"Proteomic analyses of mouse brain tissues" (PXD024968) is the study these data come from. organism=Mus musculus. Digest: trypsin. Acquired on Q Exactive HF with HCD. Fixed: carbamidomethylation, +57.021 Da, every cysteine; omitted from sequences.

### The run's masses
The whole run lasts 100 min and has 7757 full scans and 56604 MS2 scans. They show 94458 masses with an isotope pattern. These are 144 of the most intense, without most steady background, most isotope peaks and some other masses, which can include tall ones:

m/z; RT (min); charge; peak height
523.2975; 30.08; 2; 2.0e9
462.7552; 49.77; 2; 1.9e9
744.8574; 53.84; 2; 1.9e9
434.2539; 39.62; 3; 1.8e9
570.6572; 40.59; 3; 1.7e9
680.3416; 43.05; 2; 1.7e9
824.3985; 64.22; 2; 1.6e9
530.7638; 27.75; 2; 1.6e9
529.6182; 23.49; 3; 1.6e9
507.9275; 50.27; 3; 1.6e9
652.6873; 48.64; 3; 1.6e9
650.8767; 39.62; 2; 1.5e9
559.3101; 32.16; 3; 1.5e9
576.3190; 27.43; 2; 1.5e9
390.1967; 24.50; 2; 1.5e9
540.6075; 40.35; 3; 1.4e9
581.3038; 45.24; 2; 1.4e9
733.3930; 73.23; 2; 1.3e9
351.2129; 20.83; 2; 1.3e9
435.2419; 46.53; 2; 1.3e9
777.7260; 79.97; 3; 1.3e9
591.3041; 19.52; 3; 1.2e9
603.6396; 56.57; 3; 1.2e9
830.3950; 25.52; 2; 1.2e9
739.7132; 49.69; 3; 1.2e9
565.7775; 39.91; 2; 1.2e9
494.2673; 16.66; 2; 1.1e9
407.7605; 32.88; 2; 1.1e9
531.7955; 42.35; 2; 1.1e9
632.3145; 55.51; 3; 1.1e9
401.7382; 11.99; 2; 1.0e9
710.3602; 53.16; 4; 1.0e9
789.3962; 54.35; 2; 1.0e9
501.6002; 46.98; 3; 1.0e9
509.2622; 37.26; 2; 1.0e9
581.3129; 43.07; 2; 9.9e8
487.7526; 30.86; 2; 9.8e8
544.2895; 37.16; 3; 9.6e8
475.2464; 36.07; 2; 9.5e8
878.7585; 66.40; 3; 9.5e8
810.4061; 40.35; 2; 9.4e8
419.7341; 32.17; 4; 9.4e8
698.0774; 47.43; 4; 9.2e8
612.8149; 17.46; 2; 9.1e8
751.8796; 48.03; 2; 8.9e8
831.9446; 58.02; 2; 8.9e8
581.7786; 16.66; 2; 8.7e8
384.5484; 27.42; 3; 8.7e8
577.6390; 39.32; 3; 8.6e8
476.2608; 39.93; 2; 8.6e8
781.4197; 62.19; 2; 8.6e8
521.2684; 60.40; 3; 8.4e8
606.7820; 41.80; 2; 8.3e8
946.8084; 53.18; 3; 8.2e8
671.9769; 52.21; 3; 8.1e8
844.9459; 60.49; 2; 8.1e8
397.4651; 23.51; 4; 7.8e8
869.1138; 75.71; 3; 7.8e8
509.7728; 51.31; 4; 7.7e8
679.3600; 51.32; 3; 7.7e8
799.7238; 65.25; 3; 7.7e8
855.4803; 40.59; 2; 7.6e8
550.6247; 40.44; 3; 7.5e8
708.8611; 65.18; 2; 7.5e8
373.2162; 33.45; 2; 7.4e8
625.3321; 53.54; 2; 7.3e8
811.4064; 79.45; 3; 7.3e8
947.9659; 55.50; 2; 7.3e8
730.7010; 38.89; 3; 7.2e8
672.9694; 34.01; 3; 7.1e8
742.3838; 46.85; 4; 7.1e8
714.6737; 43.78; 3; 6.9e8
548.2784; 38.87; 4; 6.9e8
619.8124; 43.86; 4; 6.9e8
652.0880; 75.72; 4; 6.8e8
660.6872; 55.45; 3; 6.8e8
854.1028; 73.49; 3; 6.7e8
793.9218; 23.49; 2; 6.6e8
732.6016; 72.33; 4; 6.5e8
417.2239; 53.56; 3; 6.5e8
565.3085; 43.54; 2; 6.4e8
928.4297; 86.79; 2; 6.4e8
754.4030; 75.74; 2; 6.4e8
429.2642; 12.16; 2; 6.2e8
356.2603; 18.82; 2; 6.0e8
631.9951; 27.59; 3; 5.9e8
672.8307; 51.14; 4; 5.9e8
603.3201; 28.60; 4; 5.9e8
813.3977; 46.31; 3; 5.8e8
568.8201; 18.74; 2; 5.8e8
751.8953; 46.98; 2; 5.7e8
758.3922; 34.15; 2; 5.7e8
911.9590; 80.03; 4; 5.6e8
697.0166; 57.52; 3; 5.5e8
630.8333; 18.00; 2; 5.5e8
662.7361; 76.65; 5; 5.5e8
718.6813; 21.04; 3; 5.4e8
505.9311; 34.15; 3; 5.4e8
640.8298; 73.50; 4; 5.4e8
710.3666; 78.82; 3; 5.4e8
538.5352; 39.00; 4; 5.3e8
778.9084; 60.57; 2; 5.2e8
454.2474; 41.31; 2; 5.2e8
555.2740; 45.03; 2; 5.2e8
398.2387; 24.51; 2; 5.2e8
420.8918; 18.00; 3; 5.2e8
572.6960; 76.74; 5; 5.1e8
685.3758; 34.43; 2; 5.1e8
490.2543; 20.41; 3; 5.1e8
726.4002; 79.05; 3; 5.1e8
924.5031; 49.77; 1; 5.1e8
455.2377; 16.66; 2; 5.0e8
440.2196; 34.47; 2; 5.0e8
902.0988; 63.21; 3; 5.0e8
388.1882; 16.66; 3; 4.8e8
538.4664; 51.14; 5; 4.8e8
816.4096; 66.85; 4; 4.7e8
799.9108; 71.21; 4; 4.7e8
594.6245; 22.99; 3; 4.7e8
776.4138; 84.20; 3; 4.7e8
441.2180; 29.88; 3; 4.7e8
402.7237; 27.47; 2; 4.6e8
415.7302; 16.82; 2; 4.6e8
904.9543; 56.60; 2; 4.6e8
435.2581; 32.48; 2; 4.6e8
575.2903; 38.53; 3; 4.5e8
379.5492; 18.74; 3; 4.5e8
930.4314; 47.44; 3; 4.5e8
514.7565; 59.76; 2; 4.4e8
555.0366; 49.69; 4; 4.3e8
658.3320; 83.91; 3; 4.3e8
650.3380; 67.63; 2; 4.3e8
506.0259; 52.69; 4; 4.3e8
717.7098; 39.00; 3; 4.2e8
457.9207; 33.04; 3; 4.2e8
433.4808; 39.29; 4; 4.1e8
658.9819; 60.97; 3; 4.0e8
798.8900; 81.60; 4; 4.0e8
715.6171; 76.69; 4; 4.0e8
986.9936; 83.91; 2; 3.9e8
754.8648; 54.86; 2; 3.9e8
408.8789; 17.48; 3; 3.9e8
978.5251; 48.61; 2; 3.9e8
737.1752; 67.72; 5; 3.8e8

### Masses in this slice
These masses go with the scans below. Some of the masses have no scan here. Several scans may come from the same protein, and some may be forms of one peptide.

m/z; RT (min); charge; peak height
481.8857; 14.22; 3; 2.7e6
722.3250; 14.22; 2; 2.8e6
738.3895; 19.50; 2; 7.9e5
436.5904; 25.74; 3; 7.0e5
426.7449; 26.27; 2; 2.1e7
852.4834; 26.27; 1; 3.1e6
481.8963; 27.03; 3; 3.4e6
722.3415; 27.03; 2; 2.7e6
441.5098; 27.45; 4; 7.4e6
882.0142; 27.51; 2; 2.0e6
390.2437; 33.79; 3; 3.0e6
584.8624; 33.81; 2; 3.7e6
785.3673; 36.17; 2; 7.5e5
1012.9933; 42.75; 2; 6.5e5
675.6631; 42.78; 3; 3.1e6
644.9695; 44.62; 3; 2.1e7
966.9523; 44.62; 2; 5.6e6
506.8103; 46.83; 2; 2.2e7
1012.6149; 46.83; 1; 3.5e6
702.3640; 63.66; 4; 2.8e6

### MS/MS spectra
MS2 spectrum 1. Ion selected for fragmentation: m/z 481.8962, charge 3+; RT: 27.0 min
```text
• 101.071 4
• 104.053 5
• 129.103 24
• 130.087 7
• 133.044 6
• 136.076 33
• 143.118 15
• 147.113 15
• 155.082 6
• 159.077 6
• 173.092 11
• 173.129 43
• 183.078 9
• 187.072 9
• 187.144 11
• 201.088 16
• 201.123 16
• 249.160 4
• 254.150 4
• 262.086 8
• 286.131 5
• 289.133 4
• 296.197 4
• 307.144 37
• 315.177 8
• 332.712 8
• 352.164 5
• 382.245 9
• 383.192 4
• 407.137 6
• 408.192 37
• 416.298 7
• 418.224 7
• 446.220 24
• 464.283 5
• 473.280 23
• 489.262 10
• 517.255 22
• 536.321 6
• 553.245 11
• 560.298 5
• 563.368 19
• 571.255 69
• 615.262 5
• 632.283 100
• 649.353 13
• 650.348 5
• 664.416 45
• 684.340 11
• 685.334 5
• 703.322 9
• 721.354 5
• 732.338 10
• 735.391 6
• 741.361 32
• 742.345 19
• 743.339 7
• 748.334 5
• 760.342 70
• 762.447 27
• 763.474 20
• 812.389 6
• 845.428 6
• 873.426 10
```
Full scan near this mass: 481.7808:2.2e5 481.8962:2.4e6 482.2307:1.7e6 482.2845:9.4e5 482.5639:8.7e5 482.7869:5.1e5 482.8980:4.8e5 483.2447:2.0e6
Peaks accounted for:
mz,ion
632.283,b6
760.342,b8
571.255,y4
307.144,y2
408.192,y3
136.076,Imm-Y
741.361,y6
129.103,y1-H2O
446.220,b4
517.255,b5
147.113,y1
553.245,y4-H2O
684.340,y5
489.262,a5
873.426,b9
703.322,b7
187.072,int. AD
315.177,b3
262.086,int. TC
418.224,a4
130.087,y1-NH3
133.044,Imm-C(cam)
845.428,a9
159.077,int. AS
352.164,b7^2
104.053,Imm-M
615.262,b6-NH3
286.131,y4^2
289.133,y2-H2O
Ranked matches:
1. RASMADAGLYTCK, high, 99%
Source protein: Titin (Ttn, A2ASS6)

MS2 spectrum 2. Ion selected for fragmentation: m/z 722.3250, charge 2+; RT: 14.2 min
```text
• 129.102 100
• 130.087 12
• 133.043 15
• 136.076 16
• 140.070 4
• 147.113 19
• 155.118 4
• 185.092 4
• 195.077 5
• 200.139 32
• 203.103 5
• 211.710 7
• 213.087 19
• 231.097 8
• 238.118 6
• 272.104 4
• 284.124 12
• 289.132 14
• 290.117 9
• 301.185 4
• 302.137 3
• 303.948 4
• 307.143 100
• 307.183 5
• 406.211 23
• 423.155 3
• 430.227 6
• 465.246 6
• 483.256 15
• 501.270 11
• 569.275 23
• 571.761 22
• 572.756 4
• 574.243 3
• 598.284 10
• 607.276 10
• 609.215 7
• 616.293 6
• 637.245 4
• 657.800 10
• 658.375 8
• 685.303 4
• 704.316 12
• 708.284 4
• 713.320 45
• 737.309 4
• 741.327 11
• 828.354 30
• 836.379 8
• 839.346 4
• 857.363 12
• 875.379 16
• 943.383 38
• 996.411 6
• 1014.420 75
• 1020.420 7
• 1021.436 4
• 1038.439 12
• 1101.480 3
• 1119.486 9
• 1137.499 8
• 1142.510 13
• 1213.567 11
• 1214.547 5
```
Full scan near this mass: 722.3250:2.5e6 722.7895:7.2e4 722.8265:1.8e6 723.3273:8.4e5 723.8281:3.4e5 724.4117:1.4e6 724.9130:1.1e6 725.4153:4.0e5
Peaks accounted for:
mz,ion
129.102,y1-H2O
307.143,y2
1014.420,y9
713.320,p-H2O^2
943.383,y8
200.139,int. AK
828.354,y7
569.275,y4
406.211,y3
571.761,y10^2
147.113,y1
213.087,b2-H2O
136.076,Imm-Y
875.379,b9
483.256,b5-H2O
133.043,Imm-C(cam)
289.132,y2-H2O
1142.510,y10
284.124,b3-H2O
857.363,b9-H2O
1038.439,b10
130.087,y1-NH3
501.270,b5
741.327,y6
1213.567,y11
607.276,y11^2
598.284,b6-H2O
657.800,y12^2
290.117,y2-NH3
1119.486,b11-H2O
1137.499,b11
231.097,b2
1020.420,b10-H2O
616.293,b6
430.227,b4
996.411,y9-H2O
203.103,a2
301.185,int. TAK
302.137,b3
Ranked matches:
1. ETAKADSGDYVCK, high, 99%
Source protein: Titin (Ttn, A2ASS6)

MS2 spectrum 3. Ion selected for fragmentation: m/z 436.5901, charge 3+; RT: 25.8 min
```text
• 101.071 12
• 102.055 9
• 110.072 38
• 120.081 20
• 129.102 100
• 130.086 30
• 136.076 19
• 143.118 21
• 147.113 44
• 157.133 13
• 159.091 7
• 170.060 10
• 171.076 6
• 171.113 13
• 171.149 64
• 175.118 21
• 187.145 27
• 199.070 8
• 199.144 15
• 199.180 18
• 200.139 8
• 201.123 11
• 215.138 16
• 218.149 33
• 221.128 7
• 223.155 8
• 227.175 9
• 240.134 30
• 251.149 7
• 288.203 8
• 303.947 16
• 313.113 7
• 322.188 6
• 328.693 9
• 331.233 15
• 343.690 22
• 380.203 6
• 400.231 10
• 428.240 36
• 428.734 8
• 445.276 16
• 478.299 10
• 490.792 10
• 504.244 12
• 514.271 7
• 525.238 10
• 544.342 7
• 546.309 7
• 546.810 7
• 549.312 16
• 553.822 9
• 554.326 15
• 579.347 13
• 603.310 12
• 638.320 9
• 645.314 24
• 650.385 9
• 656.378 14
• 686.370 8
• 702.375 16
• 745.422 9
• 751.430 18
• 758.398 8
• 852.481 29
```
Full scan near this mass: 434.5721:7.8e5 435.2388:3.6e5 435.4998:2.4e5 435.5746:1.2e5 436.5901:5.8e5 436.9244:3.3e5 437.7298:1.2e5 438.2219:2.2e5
Peaks accounted for:
mz,ion
129.102,y1-H2O
171.149,a2
147.113,y1
218.149,y2
130.086,y1-NH3
852.481,y8
120.081,Imm-F
751.430,y7
331.233,y3
199.144,b2
579.347,y5
201.123,y2-NH3
490.792,y9^2
478.299,y4
102.055,Imm-E
650.385,y6
200.139,y2-H2O
546.810,y10-H2O^2 M+1
546.309,y10-H2O^2
Ranked matches:
1. VVEKTTATFIAK, high, 99%
Source protein: Titin (Ttn, A2ASS6)

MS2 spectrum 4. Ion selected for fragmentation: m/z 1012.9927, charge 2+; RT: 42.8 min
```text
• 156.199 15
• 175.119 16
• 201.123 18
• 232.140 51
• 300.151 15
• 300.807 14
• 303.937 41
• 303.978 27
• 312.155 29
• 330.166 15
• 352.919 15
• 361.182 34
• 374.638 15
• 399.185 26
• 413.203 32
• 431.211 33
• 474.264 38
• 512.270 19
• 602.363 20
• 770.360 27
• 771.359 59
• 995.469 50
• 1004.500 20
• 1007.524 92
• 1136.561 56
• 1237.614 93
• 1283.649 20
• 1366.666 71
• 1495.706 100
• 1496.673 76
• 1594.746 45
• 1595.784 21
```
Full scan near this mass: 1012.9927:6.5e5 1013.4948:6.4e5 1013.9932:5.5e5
Peaks accounted for:
mz,ion
1495.706,y13
1237.614,y11
1007.524,y9
1366.666,y12
1136.561,y10
232.140,y2
1594.746,y14
474.264,y4
361.182,y3
431.211,b4
413.203,b4-H2O
312.155,b3-H2O
770.360,b7-H2O
602.363,y5
512.270,b5-H2O
201.123,b2
175.119,y1
330.166,b3
Ranked matches:
1. LSETVEETEGNSFKLEGR, high, 99%
Source protein: Titin (Ttn, A2ASS6)

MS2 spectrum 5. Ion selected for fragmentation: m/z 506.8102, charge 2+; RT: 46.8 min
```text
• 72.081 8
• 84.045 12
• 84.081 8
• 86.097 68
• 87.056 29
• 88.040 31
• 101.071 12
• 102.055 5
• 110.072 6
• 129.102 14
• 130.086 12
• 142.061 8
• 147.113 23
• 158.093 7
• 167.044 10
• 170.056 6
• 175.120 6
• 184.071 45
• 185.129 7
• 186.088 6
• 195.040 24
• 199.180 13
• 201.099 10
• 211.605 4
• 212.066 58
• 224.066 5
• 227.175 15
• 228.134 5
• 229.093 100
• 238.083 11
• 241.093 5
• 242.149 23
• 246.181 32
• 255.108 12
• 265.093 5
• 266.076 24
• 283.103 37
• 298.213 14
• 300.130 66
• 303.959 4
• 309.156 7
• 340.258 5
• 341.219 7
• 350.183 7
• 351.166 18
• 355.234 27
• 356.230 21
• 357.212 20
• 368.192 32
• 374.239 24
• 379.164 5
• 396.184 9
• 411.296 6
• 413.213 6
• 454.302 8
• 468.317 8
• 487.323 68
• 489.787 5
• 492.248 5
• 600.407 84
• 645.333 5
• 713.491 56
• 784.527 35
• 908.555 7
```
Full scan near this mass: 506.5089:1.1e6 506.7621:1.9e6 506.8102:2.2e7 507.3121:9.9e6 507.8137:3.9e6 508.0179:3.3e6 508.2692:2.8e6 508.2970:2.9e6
Peaks accounted for:
mz,ion
229.093,b2
600.407,y5
86.097,Imm-L/I
487.323,y4
300.130,b3
212.066,b2-NH3
713.491,y6
283.103,b3-NH3
784.527,y7
246.181,y2
87.056,a1
355.234,int. LLQ
374.239,y3
147.113,y1
242.149,int. LQ
356.230,y3-H2O
357.212,y3-NH3
227.175,int. LL
298.213,int. ALL
129.102,y1-H2O
199.180,int. LL-CO
101.071,Imm-Q
130.086,y1-NH3
84.045,Imm-Q-NH3
201.099,a2
396.184,b4-NH3
468.317,int. LLLQ
84.081,Imm-K-NH3
72.081,Imm-V
454.302,int. LLQV
158.093,int. NA-CO
341.219,int. LQV
185.129,int. AL
411.296,int. ALLL
413.213,b4
186.088,int. NA
340.258,int. LLL
228.134,int. QV
Ranked matches:
1. NNALLLQVK, high, 99%
Source protein: Titin (Ttn, A2ASS6)

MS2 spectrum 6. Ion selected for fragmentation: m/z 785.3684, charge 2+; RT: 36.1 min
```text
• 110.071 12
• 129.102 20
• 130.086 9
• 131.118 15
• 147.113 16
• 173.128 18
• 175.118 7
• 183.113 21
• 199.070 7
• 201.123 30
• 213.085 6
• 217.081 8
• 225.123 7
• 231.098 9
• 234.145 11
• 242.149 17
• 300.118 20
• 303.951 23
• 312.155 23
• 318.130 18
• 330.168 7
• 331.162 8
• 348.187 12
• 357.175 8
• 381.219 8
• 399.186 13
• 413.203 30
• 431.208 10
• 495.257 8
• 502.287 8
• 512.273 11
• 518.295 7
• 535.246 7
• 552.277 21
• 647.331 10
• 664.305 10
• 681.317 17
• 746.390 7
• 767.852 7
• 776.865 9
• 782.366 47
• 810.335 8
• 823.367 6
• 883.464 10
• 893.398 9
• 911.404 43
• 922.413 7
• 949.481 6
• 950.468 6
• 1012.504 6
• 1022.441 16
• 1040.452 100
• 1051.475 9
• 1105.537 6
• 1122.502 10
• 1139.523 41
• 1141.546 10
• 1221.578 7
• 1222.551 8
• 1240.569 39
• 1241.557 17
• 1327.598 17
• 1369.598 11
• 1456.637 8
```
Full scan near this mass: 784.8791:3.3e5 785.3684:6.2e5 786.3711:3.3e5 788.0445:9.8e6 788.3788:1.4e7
Against scan 4, this peptide measures about 455.25 Da lighter. Shared peaks include scan 4's b2, b3 and b4. Shifted by that mass: scan 4's y5 to 147.113 (y1 here), y9 to 552.277 (y5 here), y10 to 681.317 (y6 here), y11 to 782.366 (y7 here), y12 to 911.404 (y8 here).
Peaks accounted for:
mz,ion
1040.452,y9
782.366,y7
911.404,y8
1139.523,y10
1240.569,y11
201.123,b2
413.203,b4-H2O
312.155,b3-H2O
552.277,y5
183.113,b2-H2O
129.102,y1-H2O
300.118,int. SET-H2O
173.128,a2
318.130,int. SET
681.317,y6
1022.441,y9-H2O
147.113,y1
512.273,b5-H2O
1369.598,y12
1122.502,y10-NH3
664.305,y6-NH3
431.208,b4
893.398,y8-H2O
776.865,p-NH3^2
130.086,y1-NH3
231.098,int. ET
1222.551,y11-H2O
217.081,int. SE
1456.637,y13
495.257,y4
381.219,y3
330.168,b3
199.070,int. SE-H2O
535.246,y5-NH3
213.085,int. ET-H2O
Ranked matches:
1. LSETVEETEGNSFK, high, 99%
Source protein: Titin (Ttn, A2ASS6)

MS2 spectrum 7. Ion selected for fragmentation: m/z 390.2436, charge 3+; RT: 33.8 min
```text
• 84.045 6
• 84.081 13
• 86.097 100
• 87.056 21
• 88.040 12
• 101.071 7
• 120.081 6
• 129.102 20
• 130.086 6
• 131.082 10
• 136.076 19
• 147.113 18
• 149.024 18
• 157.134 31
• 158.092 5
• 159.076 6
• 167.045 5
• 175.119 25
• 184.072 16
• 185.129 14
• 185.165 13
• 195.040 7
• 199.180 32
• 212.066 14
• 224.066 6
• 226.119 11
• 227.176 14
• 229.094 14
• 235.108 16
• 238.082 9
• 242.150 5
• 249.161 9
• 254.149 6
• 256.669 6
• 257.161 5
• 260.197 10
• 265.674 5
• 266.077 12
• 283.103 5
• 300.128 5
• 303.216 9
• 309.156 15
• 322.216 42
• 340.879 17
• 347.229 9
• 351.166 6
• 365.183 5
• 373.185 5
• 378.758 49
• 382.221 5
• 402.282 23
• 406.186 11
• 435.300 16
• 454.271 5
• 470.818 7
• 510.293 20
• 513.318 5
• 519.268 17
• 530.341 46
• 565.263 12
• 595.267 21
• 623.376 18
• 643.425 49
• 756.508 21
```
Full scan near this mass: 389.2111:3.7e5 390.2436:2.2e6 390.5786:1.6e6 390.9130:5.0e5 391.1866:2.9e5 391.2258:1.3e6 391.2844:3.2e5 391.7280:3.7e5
Relative to scan 5, the neutral mass is about 156.10 Da heavier. Shared peaks include that scan's b2 and b3. Shifted by that mass: that scan's y1 to 303.216 (y2 here), y2 to 402.282 (y3 here), y3 to 530.341 (y4 here), y4 to 643.425 (y5 here), y5 to 756.508 (y6 here).
Peaks accounted for:
mz,ion
86.097,Imm-L/I
643.425,y5
378.758,y6^2
530.341,y4
322.216,y5^2
199.180,int. LL-CO
157.134,int. AL-CO
175.119,y1
402.282,y3
87.056,a1
756.508,y6
435.300,y7^2
227.176,int. LL
212.066,b2-NH3
185.129,int. AL
229.094,b2
84.081,Imm-K-NH3
303.216,y2
101.071,Imm-Q
470.818,y8^2
84.045,Imm-Q-NH3
158.092,y1-NH3
242.150,int. LQ
265.674,y4^2
257.161,y4-NH3^2
513.318,y4-NH3
283.103,b3-NH3
300.128,b3
Ranked matches:
1. NNALLLQVKR, high, 99%
Source protein: Titin (Ttn, A2ASS6)

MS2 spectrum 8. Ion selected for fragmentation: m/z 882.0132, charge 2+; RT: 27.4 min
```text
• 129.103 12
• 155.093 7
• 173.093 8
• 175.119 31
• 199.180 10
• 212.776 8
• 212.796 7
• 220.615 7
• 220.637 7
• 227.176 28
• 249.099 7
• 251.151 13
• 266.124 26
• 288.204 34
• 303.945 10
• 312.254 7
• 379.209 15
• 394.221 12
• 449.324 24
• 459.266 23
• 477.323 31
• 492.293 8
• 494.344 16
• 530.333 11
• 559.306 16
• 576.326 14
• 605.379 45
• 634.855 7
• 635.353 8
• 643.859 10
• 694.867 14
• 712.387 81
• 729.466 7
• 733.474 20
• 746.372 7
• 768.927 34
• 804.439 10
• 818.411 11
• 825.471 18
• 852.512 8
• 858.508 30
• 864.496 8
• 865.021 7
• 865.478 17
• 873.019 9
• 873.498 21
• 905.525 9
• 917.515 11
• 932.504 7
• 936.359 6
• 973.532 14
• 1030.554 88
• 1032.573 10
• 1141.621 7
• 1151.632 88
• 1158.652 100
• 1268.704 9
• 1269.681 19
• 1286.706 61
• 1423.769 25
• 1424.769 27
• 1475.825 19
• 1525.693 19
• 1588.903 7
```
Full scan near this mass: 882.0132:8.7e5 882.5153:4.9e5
Peaks accounted for:
mz,ion
1158.652,y10
1030.554,y9
712.387,y12^2
1286.706,y11
605.379,b5
768.927,y13^2
288.204,y2
175.119,y1
477.323,b4
858.508,y7
227.176,b2
1424.769,y12 M+1
266.124,int. HQ
1423.769,y12
449.324,a4
873.498,p-NH3^2
733.474,b6
1269.681,y11-NH3
1475.825,b13
825.471,y14^2
379.209,int. IHQ
973.532,y8
251.151,int. IH
394.221,int. HQK
530.333,y4
199.180,a2
643.859,y11^2
873.019,p-H2O^2
905.525,b8
1268.704,y11-H2O
492.293,int. LIHQ
635.353,y11-NH3^2
729.466,y6
1141.621,y10-NH3
634.855,y11-H2O^2
1588.903,b14
Ranked matches:
1. ILIHQKGDEAKLEIR, high, 99%
Source protein: Titin (Ttn, A2ASS6)

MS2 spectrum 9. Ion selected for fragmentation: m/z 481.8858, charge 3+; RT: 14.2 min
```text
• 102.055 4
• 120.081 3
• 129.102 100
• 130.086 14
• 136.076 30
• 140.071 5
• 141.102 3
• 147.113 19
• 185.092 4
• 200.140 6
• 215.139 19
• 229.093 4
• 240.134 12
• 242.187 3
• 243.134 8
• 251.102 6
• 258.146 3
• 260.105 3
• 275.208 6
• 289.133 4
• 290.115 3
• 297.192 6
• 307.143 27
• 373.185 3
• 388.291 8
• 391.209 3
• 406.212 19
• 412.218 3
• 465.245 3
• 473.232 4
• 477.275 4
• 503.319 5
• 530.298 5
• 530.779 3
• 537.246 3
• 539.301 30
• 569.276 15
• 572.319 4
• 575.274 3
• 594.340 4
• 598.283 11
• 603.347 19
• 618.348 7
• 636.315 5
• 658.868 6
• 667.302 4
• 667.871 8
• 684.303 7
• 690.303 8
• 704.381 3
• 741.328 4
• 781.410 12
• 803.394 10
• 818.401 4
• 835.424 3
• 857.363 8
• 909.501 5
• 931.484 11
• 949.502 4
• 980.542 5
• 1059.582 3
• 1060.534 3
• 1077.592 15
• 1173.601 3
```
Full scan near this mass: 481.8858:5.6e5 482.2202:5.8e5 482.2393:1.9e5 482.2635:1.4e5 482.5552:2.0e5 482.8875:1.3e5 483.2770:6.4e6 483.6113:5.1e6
The same neutral mass as scan 2, in a different charge state and at about the same time. Shared peaks include scan 2's y1, y2, y3, y4 and y6.
Peaks accounted for:
mz,ion
129.102,y1-H2O
136.076,Imm-Y
307.143,y2
406.212,y3
147.113,y1
569.276,y4
130.086,y1-NH3
598.283,b6-H2O
857.363,b9-H2O
684.303,y5
289.133,y2-H2O
741.328,y6
102.055,a1
290.115,y2-NH3
412.218,b4-H2O
Ranked matches:
1. ETAKADSGDYVCK, high, 99%
Source protein: Titin (Ttn, A2ASS6)

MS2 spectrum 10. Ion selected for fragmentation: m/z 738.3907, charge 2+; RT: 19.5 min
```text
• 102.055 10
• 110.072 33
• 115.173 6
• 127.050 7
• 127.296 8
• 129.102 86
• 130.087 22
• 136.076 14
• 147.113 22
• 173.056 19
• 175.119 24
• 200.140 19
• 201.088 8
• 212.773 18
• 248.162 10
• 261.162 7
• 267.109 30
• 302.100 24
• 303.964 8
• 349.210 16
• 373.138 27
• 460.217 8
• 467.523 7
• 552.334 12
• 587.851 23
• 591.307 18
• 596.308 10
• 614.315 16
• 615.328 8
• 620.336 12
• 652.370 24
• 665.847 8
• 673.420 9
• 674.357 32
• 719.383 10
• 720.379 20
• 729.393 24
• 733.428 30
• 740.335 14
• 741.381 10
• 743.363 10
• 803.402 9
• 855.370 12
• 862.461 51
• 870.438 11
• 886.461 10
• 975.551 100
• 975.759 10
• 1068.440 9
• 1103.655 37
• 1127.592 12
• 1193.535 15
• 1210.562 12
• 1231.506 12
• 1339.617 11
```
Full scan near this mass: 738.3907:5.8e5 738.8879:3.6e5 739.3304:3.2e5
Peaks accounted for:
mz,ion
975.551,y8
129.102,y1-H2O
862.461,y7
1103.655,y9
733.428,y6
373.138,b4
302.100,b3
652.370,y11^2
729.393,p-H2O^2
587.851,y10^2
147.113,y1
130.087,y1-NH3
173.056,b2
200.140,int. AK
614.315,b6
349.210,y3
552.334,y9^2
1127.592,b10
620.336,y5
596.308,b6-H2O
248.162,y2
743.363,b7
102.055,Imm-E
201.088,int. EA
Ranked matches:
1. GDEAKLEIRDTTK, high, 99%
Source protein: Titin (Ttn, A2ASS6)

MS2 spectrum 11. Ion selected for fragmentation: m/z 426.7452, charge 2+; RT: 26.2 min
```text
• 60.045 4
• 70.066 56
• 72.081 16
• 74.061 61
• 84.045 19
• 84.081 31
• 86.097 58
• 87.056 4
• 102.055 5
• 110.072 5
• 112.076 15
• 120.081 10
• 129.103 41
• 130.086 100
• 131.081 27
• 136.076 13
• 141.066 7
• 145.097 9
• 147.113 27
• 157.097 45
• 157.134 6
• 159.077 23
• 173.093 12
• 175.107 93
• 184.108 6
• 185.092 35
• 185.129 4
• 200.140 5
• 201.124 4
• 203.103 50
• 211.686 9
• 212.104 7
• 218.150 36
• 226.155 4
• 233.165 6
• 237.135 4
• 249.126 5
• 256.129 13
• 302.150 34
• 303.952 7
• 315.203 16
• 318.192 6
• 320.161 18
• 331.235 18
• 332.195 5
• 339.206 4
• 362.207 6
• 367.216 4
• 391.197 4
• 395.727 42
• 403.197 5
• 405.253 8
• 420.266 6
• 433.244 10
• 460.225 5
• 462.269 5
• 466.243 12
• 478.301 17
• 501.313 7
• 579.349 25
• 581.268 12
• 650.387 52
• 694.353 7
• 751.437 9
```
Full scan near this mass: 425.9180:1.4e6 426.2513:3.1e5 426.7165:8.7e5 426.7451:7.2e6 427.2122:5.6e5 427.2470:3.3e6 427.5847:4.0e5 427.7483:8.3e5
Compared with scan 3, the neutral mass is about 455.27 Da lighter. Recurring here: scan 3's y1, y2, y3, y4, y5, y6 and y7.
Peaks accounted for:
mz,ion
130.086,y1-NH3
175.107,a2
74.061,a1
86.097,Imm-L/I
650.387,y6
203.103,b2
129.103,y1-H2O
218.150,y2
185.092,b2-H2O
302.150,int. ATF-H2O
84.081,Imm-K-NH3
147.113,y1
579.349,y5
320.161,int. ATF
331.235,y3
478.301,y4
256.129,b3-H2O
173.093,int. TA
120.081,Imm-F
433.244,int. ATFI
145.097,int. TA-CO
751.437,y7
157.134,int. IA-CO
362.207,int. TFI
200.140,y2-H2O
249.126,int. TF
332.195,int. FIA
185.129,int. IA
201.124,y2-NH3
367.216,y7-H2O^2
Ranked matches:
1. TTATFIAK, high, 99%
Source protein: Titin (Ttn, A2ASS6)

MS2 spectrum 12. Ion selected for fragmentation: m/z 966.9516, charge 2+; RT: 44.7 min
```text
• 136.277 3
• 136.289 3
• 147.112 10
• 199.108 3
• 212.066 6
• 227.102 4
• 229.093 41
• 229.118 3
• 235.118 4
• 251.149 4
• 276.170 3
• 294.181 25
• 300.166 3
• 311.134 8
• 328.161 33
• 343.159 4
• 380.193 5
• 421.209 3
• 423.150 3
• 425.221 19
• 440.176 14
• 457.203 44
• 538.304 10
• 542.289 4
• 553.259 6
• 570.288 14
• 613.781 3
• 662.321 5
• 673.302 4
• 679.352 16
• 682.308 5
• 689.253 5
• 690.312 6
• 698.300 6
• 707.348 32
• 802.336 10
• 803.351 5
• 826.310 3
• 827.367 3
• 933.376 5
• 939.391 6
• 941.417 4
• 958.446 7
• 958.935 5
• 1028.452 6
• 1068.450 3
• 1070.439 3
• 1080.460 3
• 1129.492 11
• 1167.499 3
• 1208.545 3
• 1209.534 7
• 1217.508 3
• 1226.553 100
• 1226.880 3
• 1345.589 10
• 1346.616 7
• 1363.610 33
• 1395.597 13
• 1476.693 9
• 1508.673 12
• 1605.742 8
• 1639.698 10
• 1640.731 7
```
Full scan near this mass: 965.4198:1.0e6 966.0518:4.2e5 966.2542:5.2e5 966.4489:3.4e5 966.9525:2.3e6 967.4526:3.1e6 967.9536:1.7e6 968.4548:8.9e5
Peaks accounted for:
mz,ion
1226.553,y10
457.203,b4
229.093,b2
1363.610,y11
328.161,b3
707.348,b6
294.181,y2
425.221,y3
679.352,a6
570.288,b5
440.176,b4-NH3
1395.597,b12
1508.673,b13
1129.492,y9
147.112,y1
1345.589,y11-H2O
538.304,y4
1476.693,y12
1605.742,y13
311.134,b3-NH3
1209.534,y10-NH3
553.259,b5-NH3
212.066,b2-NH3
1028.452,y8
698.300,b12^2
380.193,int. EIH
682.308,y11^2
689.253,int. PTSNCE
673.302,y11-H2O^2
941.417,y7
343.159,int. NVE
251.149,int. IH
235.118,int. HP
542.289,a5
229.118,int. VE
1208.545,y10-H2O
300.166,a3
276.170,y2-H2O
199.108,int. PT
613.781,y10^2
Ranked matches:
1. NNVEIHPTSNCEIMFK, high, 99%
Source protein: Titin (Ttn, A2ASS6)

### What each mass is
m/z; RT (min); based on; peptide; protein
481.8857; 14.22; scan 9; ETAKADSGDYVCK; Ttn
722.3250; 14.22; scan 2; ETAKADSGDYVCK; Ttn
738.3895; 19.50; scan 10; GDEAKLEIRDTTK; Ttn
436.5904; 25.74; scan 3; VVEKTTATFIAK; Ttn
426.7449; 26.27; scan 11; TTATFIAK; Ttn
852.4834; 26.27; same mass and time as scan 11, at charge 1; TTATFIAK; Ttn
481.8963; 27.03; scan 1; RASMADAGLYTCK; Ttn
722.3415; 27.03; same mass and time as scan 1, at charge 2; RASMADAGLYTCK; Ttn
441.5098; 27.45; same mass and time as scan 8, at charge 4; ILIHQKGDEAKLEIR; Ttn
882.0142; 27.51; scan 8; ILIHQKGDEAKLEIR; Ttn
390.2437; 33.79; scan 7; NNALLLQVKR; Ttn
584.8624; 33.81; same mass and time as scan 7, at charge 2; NNALLLQVKR; Ttn
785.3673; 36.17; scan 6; LSETVEETEGNSFK; Ttn
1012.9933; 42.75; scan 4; LSETVEETEGNSFKLEGR; Ttn
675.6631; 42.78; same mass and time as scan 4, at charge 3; LSETVEETEGNSFKLEGR; Ttn
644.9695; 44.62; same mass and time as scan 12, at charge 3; NNVEIHPTSNCEIMFK; Ttn
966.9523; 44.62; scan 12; NNVEIHPTSNCEIMFK; Ttn
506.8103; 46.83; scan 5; NNALLLQVK; Ttn
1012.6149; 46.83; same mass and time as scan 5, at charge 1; NNALLLQVK; Ttn
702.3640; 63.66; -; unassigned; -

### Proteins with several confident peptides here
- Scans 1, 2, 3, 4, 5, 6, 7, 8, 9, 10, 11 and 12: 11 peptides of Titin (Ttn, A2ASS6). These scans cover residues 9143-9160, 9174-9211, 9295-9307, 9353-9364 and 9389-9407 of its 35213 residues.